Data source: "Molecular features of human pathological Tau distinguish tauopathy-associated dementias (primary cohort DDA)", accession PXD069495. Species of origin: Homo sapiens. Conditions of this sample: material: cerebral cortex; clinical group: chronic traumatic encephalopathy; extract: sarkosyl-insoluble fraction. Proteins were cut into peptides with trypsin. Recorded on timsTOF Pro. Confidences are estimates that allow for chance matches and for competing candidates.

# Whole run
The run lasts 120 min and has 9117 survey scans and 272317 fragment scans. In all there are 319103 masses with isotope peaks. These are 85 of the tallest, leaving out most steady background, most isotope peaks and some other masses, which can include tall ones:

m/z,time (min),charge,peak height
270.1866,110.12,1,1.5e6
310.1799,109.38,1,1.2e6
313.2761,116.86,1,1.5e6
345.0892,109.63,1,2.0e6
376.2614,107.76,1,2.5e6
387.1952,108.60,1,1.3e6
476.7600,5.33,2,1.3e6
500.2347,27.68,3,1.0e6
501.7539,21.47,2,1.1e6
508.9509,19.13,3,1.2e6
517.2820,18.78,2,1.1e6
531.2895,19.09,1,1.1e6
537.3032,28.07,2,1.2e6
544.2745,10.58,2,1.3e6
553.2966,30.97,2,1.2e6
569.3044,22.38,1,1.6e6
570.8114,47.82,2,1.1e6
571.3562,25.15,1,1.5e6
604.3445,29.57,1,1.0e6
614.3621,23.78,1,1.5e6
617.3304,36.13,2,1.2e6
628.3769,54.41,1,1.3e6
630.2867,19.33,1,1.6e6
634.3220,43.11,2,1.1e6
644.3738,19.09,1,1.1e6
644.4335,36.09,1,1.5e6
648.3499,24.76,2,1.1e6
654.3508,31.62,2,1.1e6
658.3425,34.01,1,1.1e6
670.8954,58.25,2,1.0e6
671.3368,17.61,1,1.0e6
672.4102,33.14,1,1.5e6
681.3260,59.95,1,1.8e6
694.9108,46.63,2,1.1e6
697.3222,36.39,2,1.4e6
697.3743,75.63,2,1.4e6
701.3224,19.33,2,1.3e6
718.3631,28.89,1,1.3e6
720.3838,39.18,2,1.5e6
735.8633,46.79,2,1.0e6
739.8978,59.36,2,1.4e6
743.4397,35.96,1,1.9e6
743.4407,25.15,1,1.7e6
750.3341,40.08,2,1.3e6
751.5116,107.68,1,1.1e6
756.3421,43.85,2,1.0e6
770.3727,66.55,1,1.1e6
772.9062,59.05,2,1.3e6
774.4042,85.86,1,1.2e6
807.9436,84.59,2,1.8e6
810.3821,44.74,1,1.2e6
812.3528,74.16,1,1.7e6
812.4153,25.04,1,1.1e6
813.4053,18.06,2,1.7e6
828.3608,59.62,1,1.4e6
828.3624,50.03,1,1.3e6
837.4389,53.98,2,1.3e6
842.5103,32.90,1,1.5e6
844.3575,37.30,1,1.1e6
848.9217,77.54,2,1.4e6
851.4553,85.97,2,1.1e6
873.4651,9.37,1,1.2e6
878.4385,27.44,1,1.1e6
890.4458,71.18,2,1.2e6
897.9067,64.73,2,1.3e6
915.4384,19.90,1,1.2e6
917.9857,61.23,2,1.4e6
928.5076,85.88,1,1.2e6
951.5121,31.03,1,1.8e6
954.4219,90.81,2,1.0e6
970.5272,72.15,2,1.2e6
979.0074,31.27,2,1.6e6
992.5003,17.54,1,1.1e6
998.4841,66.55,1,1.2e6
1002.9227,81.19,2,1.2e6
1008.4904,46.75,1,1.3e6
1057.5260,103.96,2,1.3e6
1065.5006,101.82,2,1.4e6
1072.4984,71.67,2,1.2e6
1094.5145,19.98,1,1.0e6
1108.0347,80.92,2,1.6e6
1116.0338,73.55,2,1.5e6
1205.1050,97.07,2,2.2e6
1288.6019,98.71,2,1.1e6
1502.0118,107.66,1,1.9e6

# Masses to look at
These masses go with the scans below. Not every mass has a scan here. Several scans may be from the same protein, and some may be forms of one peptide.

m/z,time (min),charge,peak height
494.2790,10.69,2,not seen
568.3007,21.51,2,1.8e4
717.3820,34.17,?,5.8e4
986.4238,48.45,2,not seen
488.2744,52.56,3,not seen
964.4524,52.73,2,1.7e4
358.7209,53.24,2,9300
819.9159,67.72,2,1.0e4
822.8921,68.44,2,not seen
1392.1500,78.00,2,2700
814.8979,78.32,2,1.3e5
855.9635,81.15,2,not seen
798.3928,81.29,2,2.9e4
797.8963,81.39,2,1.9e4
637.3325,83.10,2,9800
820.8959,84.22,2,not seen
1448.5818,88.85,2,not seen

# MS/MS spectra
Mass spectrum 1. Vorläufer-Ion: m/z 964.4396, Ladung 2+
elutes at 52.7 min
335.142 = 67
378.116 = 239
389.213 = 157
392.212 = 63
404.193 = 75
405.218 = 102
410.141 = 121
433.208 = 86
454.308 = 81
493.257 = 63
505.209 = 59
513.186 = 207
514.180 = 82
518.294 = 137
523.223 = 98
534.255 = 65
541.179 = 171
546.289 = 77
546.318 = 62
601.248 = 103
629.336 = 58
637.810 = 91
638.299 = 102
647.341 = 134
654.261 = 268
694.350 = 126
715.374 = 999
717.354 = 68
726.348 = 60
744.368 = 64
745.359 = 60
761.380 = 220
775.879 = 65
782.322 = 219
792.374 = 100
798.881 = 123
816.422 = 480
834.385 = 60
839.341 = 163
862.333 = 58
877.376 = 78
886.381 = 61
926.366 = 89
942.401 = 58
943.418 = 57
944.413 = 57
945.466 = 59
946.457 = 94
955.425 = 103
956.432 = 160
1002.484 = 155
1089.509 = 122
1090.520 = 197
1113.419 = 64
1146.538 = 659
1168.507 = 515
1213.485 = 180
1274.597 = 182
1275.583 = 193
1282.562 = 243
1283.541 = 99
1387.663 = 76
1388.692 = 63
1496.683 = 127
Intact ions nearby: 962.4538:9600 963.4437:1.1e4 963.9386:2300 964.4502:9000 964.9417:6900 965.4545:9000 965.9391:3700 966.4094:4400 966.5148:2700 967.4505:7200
Sequence: MMDYLQGSGETPQTDVR
P(correct): 99%
Next best: none close
Source protein: Neutral alpha-glucosidase AB (GANAB, Q14697)
Peak labels:
  389.213 y3
  715.374 y6
  816.422 y7
  945.466 y8
  1002.484 y9
  1089.509 y10
  1146.538 y11
  1274.597 y12
  637.810 y12^2+
  694.350 y13^2+
  775.879 y14^2+
  378.116 b3
  541.179 b4
  654.261 b5
  782.322 b6
  839.341 b7
  926.366 b8
  1213.485 b11
  513.186 a4
  955.425 parent-H2O^2+
  410.141 MDY internal
  523.223 MDYL internal

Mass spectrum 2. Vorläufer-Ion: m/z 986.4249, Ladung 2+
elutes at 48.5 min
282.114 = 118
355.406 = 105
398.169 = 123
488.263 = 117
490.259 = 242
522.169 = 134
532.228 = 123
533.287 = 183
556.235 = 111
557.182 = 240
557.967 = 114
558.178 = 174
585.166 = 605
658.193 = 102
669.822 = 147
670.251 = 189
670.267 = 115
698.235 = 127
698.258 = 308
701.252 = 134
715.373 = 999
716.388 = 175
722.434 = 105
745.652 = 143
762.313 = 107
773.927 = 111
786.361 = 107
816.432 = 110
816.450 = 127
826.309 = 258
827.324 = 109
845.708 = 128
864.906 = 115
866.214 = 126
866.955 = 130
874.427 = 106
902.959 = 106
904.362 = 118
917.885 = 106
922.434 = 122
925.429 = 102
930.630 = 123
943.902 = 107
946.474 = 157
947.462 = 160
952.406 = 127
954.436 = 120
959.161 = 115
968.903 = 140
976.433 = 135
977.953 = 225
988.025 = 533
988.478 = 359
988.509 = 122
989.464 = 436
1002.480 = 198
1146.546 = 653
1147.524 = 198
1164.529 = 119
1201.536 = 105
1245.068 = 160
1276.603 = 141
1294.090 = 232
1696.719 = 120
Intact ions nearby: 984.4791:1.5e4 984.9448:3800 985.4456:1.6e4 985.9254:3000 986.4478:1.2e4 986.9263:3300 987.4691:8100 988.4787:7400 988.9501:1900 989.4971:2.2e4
Sequence: [+27.9949]-MM[+15.9949]DYLQGSGETPQTDVR
P(correct): 20%
Next best: [+27.9949]-M[+15.9949]MDYLQGSGETPQTDVR, probability 20%
The site of the modification is ambiguous.
Source protein: Neutral alpha-glucosidase AB (GANAB, Q14697), if the peptide is right
Peak labels, assuming the first:
  490.259 y4
  715.373 y6
  816.432 y7
  1002.480 y9
  1146.546 y11
  585.166 b4
  698.258 b5
  826.309 b6
  762.313 b6-CH4SO

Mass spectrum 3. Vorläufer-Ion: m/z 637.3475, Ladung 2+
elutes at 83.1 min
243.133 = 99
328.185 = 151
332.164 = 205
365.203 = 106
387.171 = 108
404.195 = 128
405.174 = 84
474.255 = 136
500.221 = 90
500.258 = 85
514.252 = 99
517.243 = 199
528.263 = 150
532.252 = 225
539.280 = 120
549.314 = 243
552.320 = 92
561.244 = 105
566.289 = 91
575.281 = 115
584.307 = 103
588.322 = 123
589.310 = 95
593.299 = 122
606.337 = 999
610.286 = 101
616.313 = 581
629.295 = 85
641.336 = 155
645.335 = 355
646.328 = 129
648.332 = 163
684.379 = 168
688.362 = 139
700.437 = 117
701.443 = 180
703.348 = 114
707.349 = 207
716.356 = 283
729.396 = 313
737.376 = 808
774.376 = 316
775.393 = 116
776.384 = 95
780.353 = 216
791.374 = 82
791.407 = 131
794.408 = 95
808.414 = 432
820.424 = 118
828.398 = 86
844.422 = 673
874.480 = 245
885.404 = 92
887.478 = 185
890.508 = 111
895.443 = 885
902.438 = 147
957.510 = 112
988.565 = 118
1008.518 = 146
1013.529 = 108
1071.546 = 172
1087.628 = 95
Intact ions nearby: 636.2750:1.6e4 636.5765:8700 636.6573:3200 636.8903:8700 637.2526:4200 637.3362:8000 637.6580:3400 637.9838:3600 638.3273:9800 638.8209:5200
Sequence: M[+15.9949]IAGQVLDINLA
P(correct): 99%
Next best: none close
Source protein: Heterogeneous nuclear ribonucleoproteins C1/C2 (HNRNPC, P07910)
Peak labels:
  332.164 b3
  517.243 b5
  616.313 b6
  729.396 b7
  844.422 b8
  957.510 b9
  1071.546 b10
  528.263 y5-NH3
  500.221 b5-NH3

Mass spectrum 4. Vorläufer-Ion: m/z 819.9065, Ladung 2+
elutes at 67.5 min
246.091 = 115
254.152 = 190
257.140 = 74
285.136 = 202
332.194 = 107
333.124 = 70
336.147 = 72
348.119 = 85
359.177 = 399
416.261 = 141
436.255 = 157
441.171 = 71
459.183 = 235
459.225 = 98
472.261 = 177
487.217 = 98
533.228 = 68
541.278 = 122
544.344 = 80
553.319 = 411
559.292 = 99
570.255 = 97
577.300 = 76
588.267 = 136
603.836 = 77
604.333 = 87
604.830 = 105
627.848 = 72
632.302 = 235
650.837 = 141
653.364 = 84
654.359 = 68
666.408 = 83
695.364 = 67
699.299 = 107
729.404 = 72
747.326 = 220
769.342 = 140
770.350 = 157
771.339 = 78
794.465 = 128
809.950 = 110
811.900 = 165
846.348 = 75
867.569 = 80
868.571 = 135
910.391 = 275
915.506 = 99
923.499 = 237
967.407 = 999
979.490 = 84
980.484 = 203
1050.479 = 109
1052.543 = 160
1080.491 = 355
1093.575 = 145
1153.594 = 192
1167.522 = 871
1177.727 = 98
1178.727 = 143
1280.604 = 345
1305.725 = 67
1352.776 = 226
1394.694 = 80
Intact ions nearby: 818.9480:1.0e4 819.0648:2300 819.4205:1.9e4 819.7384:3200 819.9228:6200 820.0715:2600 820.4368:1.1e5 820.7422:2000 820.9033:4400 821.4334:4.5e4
Sequence: AC[+71.0371]LISLGYDVENDR
P(correct): 90%
Next best: none close
Source protein: Alpha-actinin-4 (ACTN4, O43707)
Peak labels:
  533.228 y4
  632.302 y5
  747.326 y6
  910.391 y7
  967.407 y8
  1080.491 y9
  1167.522 y10
  1280.604 y11
  246.091 b2
  359.177 b3
  472.261 b4
  559.292 b5
  729.404 b7
  541.278 b5-H2O
  654.359 b6-H2O

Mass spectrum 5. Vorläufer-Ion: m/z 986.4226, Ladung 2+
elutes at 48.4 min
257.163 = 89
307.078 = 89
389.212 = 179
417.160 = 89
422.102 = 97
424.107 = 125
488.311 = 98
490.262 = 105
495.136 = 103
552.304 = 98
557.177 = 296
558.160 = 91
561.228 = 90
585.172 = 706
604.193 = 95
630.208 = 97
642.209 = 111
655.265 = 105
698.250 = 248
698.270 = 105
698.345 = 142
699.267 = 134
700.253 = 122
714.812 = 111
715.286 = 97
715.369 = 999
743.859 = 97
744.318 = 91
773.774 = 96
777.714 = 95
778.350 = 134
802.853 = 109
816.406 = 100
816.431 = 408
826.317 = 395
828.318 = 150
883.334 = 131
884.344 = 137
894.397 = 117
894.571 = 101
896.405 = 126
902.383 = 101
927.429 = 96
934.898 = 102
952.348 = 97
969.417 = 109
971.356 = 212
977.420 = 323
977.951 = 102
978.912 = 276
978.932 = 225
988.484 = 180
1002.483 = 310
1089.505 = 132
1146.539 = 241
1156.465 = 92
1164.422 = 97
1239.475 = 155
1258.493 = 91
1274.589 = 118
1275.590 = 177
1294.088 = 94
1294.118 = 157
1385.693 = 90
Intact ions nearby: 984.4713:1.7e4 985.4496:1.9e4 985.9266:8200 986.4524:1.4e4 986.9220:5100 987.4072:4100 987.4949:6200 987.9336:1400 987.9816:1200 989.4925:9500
Relative to scan 1, the neutral mass is about 43.97 Da heavier. The peaks in common include scan 1's y3, y6, y7, y9, y10, y11 and y12.
Sequence: [+27.9949]-MM[+15.9949]DYLQGSGETPQTDVR
P(correct): 70%
Next best: [+27.9949]-M[+15.9949]MDYLQGSGETPQTDVR, probability 20%
The site of the modification is ambiguous.
Source protein: Neutral alpha-glucosidase AB (GANAB, Q14697)
Peak labels, assuming the first:
  389.212 y3
  490.262 y4
  715.369 y6
  816.431 y7
  1002.483 y9
  1089.505 y10
  1146.539 y11
  1274.589 y12
  307.078 b2
  422.102 b3
  585.172 b4
  698.250 b5
  826.317 b6
  883.334 b7
  257.163 y2-NH3
  698.345 y6-NH3
  952.348 b8-H2O
  1239.475 b11-H2O
  557.177 a4
  977.420 parent-H2O^2+
  884.344 b7 M+1
  1275.590 y12 M+1

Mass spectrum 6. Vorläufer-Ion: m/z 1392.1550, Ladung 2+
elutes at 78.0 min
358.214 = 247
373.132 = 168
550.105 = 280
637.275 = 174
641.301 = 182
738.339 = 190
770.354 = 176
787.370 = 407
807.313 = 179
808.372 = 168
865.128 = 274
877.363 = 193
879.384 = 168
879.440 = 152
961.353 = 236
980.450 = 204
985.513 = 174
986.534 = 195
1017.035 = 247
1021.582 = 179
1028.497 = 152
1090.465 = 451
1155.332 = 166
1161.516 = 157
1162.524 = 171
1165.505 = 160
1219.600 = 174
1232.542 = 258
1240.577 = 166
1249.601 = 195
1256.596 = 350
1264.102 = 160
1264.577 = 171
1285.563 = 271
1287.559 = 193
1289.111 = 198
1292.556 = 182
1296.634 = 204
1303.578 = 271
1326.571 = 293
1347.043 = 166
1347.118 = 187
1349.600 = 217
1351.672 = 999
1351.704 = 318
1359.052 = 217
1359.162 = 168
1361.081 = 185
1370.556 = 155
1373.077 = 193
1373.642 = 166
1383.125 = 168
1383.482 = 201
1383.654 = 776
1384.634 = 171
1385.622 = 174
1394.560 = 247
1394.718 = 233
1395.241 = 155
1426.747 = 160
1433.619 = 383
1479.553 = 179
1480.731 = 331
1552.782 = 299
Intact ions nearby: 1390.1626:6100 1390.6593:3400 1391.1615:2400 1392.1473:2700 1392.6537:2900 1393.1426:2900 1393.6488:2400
Sequence: FVDEQEEAAAAAAEPGPDPSEVDGLLR
P(correct): 90%
Next best: none close
Source protein: Actin-related protein 2/3 complex subunit 5-like protein (ARPC5L, Q9BPX5)
Peak labels:
  985.513 y9
  1351.672 y13
  1480.731 y14
  877.363 b7
  1090.465 b10
  1161.516 b11
  1232.542 b12
  1303.578 b13
  1285.563 b13-H2O
  1383.125 parent-H2O^2+
  1383.654 parent-NH3^2+
  1162.524 b11 M+1

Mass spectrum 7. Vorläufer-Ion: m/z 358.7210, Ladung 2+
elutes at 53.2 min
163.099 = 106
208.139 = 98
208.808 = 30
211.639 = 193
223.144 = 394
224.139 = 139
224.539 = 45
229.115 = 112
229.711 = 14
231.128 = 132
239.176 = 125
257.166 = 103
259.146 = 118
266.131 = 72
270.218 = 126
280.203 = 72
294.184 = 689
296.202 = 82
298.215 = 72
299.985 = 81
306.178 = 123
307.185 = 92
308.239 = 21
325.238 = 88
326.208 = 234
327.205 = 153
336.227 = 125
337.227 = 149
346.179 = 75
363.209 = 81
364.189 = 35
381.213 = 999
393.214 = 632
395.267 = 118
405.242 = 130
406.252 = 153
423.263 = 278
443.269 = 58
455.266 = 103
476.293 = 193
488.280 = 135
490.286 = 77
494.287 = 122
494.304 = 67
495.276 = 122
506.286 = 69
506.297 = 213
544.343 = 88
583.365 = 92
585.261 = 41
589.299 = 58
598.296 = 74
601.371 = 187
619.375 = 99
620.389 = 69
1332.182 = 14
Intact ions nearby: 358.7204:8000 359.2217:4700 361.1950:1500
Sequence: VPPPPPI
P(correct): 80%
Next best: none close
Source protein: Heterogeneous nuclear ribonucleoproteins C1/C2 (HNRNPC, P07910) (or a close relative), if the peptide is right
Peak labels:
  326.208 y3
  423.263 y4
  294.184 b3
  488.280 b5

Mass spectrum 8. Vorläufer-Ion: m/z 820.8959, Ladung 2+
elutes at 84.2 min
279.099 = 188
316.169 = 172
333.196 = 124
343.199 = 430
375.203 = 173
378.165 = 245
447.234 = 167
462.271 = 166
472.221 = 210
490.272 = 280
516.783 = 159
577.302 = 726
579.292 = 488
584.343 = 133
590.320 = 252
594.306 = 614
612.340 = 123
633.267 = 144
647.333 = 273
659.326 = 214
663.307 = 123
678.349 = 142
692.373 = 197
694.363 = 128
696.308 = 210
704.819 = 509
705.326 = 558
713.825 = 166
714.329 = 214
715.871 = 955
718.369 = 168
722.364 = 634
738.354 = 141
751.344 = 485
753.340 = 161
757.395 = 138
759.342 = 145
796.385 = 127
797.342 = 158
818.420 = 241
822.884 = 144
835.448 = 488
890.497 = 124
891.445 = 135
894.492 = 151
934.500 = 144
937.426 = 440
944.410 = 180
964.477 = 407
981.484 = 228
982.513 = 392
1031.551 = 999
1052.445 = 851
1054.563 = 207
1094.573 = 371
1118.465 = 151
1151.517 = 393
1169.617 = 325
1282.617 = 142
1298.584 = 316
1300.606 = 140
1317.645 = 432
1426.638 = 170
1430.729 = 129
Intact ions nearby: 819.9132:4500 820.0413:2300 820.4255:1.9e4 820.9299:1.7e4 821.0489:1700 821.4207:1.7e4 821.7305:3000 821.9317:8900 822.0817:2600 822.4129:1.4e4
Sequence: TIQFVDWC[+71.0371]PT[+27.9949]GFK
P(correct): 85%
Next best: none close
Source protein: Tubulin alpha-1A chain (TUBA1A, Q71U36) (or a close relative)
Peak labels:
  577.302 y5
  751.344 y6
  937.426 y7
  1052.445 y8
  1151.517 y9
  1298.584 y10
  1426.638 y11
  713.825 y11^2+
  343.199 b3
  490.272 b4
  704.819 y11-H2O^2+
  705.326 y11-NH3^2+
  462.271 a4
  375.203 QFV internal
  714.329 y11^2+ M+1

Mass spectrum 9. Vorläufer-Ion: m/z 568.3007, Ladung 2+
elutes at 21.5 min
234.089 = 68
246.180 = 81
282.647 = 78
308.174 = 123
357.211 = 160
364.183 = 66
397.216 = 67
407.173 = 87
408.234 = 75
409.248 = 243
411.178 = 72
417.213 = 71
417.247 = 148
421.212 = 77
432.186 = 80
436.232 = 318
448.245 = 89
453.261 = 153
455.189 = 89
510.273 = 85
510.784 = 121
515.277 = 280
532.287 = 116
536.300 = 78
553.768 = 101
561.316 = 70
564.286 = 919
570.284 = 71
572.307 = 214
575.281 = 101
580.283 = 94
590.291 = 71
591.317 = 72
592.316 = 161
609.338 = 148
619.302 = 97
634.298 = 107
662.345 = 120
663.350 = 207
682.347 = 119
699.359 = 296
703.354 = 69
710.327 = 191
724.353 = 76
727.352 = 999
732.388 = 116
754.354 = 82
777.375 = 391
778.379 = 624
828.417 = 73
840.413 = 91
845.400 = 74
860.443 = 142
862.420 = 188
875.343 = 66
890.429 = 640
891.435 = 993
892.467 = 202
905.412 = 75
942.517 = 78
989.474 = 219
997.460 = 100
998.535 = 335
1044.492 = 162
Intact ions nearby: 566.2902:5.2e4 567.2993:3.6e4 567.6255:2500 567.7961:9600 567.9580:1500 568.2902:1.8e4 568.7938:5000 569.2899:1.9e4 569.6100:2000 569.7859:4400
Sequence: HGLQQYYVK
P(correct): 99%
Next best: none close
Source protein: Spliceosome RNA helicase DDX39B (DDX39B, Q13838) (or a close relative)
Peak labels:
  246.180 y2
  409.248 y3
  572.307 y4
  828.417 y6
  998.535 y8
  308.174 b3
  436.232 b4
  564.286 b5
  282.647 b5^2+
  727.352 b6
  364.183 b6^2+
  890.429 b7
  989.474 b8
  710.327 b6-NH3
  408.234 a4
  699.359 a6
  862.420 a7
  455.189 QYY internal

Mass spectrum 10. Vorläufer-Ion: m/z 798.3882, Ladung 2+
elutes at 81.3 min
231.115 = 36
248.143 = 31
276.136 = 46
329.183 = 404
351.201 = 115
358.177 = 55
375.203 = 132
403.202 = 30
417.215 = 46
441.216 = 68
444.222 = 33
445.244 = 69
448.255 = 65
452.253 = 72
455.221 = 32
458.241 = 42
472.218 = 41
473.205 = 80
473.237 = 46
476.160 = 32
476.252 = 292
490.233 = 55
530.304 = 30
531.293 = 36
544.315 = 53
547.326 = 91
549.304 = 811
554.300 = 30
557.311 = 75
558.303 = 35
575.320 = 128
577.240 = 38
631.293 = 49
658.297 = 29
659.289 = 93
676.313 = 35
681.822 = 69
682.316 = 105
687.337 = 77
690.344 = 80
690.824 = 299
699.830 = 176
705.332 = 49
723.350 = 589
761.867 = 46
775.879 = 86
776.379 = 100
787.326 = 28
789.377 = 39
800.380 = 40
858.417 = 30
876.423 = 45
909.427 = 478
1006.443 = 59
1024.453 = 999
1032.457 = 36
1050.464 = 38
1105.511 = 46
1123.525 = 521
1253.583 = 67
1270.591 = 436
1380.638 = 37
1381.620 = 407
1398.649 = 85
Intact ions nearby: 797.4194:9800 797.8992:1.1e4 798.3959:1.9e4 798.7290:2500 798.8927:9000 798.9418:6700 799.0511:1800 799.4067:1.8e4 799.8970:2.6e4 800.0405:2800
Sequence: no confident match

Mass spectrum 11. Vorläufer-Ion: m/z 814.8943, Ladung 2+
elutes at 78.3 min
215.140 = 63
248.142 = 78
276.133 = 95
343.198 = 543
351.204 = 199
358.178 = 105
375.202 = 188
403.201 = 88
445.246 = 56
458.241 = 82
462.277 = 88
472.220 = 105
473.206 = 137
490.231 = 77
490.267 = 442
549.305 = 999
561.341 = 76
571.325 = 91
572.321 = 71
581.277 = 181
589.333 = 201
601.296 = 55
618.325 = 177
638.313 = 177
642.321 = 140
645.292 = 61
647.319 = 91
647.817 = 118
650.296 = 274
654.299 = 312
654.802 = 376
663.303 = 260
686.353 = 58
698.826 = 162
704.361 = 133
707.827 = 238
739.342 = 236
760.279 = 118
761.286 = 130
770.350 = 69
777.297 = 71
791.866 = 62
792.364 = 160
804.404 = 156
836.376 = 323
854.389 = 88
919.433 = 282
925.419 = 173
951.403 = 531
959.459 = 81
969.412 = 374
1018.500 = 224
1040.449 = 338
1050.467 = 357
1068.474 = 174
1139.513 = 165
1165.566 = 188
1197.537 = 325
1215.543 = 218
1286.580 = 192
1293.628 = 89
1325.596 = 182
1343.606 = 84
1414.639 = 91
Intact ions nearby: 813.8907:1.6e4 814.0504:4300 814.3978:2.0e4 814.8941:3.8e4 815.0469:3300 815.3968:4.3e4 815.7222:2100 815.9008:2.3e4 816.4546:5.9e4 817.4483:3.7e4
Against scan 8, the neutral mass is about 12.00 Da lighter. Shared peaks include scan 8's b3 and b4. Shifted by that mass: that scan's y7 to 925.419, y8 to 1040.449, y9 to 1139.513, y10 to 1286.580, y11 to 1414.639.
Sequence: TIQFVDW[+15.9949]C[+71.0371]PTGFK
P(correct): 55%
Next best: TIQFVDWC[+71.0371]P[+15.9949]TGFK, probability 15%
The site of the modification is ambiguous.
Source protein: Tubulin alpha-1A chain (TUBA1A, Q71U36) (or a close relative), if the peptide is right
Peak labels, assuming the first:
  351.204 y3
  549.305 y5
  925.419 y7
  1040.449 y8
  1139.513 y9
  1286.580 y10
  1414.639 y11
  707.827 y11^2+
  215.140 b2
  343.198 b3
  490.267 b4
  589.333 b5
  704.361 b6
  698.826 y11-H2O^2+
  571.325 b5-H2O
  686.353 b6-H2O
  561.341 a5
  375.202 QFV internal
  490.231 QFVD internal

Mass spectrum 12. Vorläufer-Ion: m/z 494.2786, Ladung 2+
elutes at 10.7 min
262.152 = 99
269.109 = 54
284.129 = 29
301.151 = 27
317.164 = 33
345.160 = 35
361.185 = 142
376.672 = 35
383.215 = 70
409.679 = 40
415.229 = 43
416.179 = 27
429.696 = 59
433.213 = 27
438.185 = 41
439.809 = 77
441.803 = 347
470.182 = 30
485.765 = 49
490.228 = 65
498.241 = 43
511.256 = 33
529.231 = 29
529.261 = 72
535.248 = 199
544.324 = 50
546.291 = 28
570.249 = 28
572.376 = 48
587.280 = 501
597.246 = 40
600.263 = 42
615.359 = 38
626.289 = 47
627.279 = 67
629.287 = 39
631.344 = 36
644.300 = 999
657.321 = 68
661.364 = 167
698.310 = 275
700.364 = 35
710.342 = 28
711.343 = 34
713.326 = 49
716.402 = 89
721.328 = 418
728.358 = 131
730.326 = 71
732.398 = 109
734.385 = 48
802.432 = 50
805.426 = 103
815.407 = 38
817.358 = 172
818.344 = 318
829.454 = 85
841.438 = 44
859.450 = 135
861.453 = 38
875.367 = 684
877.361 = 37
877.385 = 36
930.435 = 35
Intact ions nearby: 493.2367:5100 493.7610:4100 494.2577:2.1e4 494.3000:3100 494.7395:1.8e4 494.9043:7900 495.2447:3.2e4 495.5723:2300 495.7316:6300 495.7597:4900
Sequence: KGDDLQAIK
P(correct): 90%
Next best: none close
Source protein: Heterogeneous nuclear ribonucleoproteins C1/C2 (HNRNPC, P07910) (or a close relative)
Peak labels:
  572.376 y5
  802.432 y7
  859.450 y8
  301.151 b3
  416.179 b4
  529.261 b5
  657.321 b6
  728.358 b7
  841.438 b8
  511.256 b5-H2O
  710.342 b7-H2O
  700.364 a7
  485.765 parent-NH3^2+

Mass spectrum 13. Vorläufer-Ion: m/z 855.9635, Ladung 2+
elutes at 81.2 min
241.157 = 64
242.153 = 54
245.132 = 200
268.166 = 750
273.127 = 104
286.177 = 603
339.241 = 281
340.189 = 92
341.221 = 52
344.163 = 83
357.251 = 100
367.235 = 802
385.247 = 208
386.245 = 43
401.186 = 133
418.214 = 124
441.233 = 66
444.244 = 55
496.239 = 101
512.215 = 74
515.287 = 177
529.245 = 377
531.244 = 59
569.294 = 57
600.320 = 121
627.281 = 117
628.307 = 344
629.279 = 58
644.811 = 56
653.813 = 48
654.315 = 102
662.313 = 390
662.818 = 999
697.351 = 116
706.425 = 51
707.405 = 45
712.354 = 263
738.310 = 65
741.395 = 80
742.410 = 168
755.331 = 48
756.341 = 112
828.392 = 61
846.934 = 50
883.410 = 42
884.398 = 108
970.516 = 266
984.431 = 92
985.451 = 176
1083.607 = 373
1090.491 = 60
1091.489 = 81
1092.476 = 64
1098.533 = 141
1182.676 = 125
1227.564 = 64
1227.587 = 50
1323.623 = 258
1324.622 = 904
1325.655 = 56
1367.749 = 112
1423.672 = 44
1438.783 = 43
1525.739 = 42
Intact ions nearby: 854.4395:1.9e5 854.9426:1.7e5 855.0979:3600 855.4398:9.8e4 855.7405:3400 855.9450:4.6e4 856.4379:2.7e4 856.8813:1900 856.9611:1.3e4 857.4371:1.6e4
Sequence: [+27.9949]-MIAGQVLDINLAAEPK
P(correct): 90%
Next best: none close
Source protein: Heterogeneous nuclear ribonucleoproteins C1/C2 (HNRNPC, P07910)
Peak labels:
  444.244 y4
  515.287 y5
  742.410 y7
  970.516 y9
  1083.607 y10
  1182.676 y11
  1367.749 y13
  1438.783 y14
  273.127 b2
  344.163 b3
  401.186 b4
  529.245 b5
  628.307 b6
  741.395 b7
  512.215 b5-NH3
  245.132 a2
  600.320 a6
  341.221 QVL internal

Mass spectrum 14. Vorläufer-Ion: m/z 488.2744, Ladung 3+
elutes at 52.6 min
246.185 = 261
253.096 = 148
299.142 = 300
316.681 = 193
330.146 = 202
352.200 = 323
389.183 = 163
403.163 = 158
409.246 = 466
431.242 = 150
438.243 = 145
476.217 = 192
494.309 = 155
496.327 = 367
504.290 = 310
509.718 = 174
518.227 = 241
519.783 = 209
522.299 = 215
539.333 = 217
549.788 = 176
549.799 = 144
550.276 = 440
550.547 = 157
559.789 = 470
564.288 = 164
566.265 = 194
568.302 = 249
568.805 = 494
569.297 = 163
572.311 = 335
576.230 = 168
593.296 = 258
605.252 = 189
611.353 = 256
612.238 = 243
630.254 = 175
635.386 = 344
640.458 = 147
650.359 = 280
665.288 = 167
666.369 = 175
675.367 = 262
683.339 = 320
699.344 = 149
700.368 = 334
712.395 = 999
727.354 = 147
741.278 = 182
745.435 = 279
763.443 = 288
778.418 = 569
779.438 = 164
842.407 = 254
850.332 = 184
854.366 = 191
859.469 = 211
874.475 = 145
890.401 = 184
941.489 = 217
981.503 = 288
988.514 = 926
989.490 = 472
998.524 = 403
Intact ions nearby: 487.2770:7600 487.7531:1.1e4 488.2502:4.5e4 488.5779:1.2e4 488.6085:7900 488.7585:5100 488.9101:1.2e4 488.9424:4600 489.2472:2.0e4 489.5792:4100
Compared with scan 9, this peptide measures about 327.21 Da heavier. Shared peaks include that scan's y2, y3, y4 and y8. Moved by the same mass: scan 9's b3 to 635.386 (b6 here), b4 to 763.443 (b7 here).
Sequence: LTLHGLQQYYVK
P(correct): 99%
Next best: none close
Source protein: Spliceosome RNA helicase DDX39B (DDX39B, Q13838) (or a close relative)
Peak labels:
  246.185 y2
  409.246 y3
  572.311 y4
  700.368 y5
  998.524 y8
  568.302 y9^2+
  675.367 y11^2+
  522.299 b5
  635.386 b6
  763.443 b7
  683.339 y5-NH3
  981.503 y8-NH3
  559.789 y9-NH3^2+
  666.369 y11-H2O^2+
  504.290 b5-H2O
  745.435 b7-H2O
  874.475 b8-NH3
  494.309 a5
  352.200 TLH internal
Another precursor seems to contribute: SPYQEFTDHLVK [z=3] - b4 476.217, y4 496.327, y5 611.353, y7 859.469, y8 988.514

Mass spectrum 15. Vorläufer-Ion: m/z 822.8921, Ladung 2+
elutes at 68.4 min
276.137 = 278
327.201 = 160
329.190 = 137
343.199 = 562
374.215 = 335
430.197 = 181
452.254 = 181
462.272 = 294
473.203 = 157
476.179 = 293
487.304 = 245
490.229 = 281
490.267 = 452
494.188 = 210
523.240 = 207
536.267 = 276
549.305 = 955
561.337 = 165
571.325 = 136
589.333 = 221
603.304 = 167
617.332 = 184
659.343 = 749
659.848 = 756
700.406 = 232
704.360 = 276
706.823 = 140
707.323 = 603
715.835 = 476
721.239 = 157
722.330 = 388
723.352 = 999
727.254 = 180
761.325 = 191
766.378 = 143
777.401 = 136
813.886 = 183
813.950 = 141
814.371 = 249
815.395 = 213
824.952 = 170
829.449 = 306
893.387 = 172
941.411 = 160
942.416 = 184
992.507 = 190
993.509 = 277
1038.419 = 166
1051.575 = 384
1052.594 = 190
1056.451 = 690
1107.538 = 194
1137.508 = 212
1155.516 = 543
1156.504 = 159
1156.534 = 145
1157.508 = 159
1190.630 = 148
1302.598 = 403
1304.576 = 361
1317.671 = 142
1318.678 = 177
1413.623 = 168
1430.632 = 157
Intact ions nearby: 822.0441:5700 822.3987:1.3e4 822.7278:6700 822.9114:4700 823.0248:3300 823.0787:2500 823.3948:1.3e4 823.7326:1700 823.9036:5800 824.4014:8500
Compared with scan 8, the neutral mass is about 3.99 Da heavier. The peaks in common include scan 8's b3 and b4. Moved by the same mass: that scan's y7 to 941.411, y8 to 1056.451, y9 to 1155.516, y10 to 1302.598, y11 to 1430.632.
Sequence: TIQFVDW[+31.9898]C[+71.0371]PTGFK
P(correct): 90%
Next best: none close
Source protein: Tubulin alpha-1A chain (TUBA1A, Q71U36) (or a close relative)
Peak labels:
  452.254 y4
  549.305 y5
  723.352 y6
  941.411 y7
  1056.451 y8
  1155.516 y9
  1302.598 y10
  1430.632 y11
  715.835 y11^2+
  343.199 b3
  490.267 b4
  589.333 b5
  704.360 b6
  1038.419 y8-H2O
  1137.508 y9-H2O
  1413.623 y11-NH3
  706.823 y11-H2O^2+
  707.323 y11-NH3^2+
  571.325 b5-H2O
  462.272 a4
  813.886 parent-H2O^2+
  814.371 parent-NH3^2+
  276.137 QF internal
  490.229 QFVD internal
  942.416 y7 M+1

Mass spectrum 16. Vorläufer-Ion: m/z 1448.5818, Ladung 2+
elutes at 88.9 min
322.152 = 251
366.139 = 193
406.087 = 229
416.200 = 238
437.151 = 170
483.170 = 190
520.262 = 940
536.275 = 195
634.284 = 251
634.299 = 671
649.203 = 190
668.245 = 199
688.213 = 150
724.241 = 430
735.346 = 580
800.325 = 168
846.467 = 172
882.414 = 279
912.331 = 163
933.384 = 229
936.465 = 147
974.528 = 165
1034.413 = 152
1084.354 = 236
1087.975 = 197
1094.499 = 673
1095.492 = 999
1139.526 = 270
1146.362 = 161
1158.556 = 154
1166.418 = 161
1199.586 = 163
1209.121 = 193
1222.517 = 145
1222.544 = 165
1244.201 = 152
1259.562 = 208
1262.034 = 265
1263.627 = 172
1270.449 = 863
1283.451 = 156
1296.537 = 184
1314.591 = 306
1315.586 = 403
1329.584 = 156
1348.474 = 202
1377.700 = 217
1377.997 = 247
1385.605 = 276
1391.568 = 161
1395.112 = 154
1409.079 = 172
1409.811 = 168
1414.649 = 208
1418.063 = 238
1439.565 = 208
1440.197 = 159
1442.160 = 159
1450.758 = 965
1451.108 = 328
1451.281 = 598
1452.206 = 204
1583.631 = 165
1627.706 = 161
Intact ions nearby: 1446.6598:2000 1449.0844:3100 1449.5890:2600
Sequence: DGSDYEGWC[+71.0371]WPGSAGYPDFTNPTM[+15.9949]R
P(correct): 90%
Next best: none close
Source protein: Neutral alpha-glucosidase AB (GANAB, Q14697)
Peak labels:
  322.152 y2
  520.262 y4
  634.299 y5
  735.346 y6
  882.414 y7
  1094.499 y9
  1314.591 y11
  1385.605 y12
  724.241 b7
  1084.354 b9
  1270.449 b10
  649.203 b6-H2O
  1439.565 parent-H2O^2+
  1315.586 y11 M+1

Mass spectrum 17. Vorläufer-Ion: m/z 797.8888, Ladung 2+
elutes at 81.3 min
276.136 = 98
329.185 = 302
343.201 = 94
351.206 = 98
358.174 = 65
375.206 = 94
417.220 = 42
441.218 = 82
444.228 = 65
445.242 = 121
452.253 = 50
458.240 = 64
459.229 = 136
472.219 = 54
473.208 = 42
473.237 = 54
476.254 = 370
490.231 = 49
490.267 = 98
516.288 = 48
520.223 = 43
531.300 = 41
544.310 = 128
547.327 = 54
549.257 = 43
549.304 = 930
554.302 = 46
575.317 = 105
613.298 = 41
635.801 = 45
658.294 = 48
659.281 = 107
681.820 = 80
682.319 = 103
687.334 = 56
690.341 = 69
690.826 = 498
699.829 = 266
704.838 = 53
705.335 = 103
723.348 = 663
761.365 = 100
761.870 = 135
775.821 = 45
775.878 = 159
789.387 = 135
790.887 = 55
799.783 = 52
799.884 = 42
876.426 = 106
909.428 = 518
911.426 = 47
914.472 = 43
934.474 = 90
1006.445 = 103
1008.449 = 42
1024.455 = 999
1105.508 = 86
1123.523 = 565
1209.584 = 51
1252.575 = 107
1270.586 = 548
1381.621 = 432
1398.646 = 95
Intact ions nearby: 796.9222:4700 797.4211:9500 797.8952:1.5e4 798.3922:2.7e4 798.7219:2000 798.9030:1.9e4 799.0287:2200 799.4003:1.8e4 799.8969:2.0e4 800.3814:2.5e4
Sequence: unassigned

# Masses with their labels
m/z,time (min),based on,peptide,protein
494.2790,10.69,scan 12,KGDDLQAIK,HNRNPC (or a close relative)
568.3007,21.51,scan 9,HGLQQYYVK,DDX39B (or a close relative)
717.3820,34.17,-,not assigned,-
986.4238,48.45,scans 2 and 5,[+27.9949]-MM[+15.9949]DYLQGSGETPQTDVR (site uncertain),GANAB
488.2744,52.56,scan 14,LTLHGLQQYYVK,DDX39B (or a close relative)
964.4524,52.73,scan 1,MMDYLQGSGETPQTDVR,GANAB
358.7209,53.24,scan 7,VPPPPPI (uncertain),"HNRNPC (or a close relative), if the peptide is right"
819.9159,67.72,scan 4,AC[+71.0371]LISLGYDVENDR,ACTN4
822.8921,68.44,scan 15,TIQFVDW[+31.9898]C[+71.0371]PTGFK,TUBA1A (or a close relative)
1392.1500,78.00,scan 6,FVDEQEEAAAAAAEPGPDPSEVDGLLR,ARPC5L
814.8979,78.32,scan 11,TIQFVDW[+15.9949]C[+71.0371]PTGFK (uncertain),"TUBA1A (or a close relative), if the peptide is right"
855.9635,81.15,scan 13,[+27.9949]-MIAGQVLDINLAAEPK,HNRNPC
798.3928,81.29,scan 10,not assigned,-
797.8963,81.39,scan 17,not assigned,-
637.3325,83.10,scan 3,M[+15.9949]IAGQVLDINLA,HNRNPC
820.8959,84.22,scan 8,TIQFVDWC[+71.0371]PT[+27.9949]GFK,TUBA1A (or a close relative)
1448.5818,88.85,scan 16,DGSDYEGWC[+71.0371]WPGSAGYPDFTNPTM[+15.9949]R,GANAB

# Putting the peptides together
- Scans 1, 5 and 16: 2 peptides of Neutral alpha-glucosidase AB (GANAB, Q14697). These scans cover residues 338-354 and 494-518 of its 944 residues. Scan 2 may belong here too.
- Scans 3, 12 and 13: 3 peptides of Heterogeneous nuclear ribonucleoproteins C1/C2 (HNRNPC, P07910). These scans cover residues 74-89 and 189-197 of its 306 residues. 1 of the peptides could also come from a close relative. Scan 7 may belong here too.
- Scans 9 and 14: 2 peptides of Spliceosome RNA helicase DDX39B (DDX39B, Q13838). These scans cover residues 257-268 of its 428 residues. Each could also come from a close relative.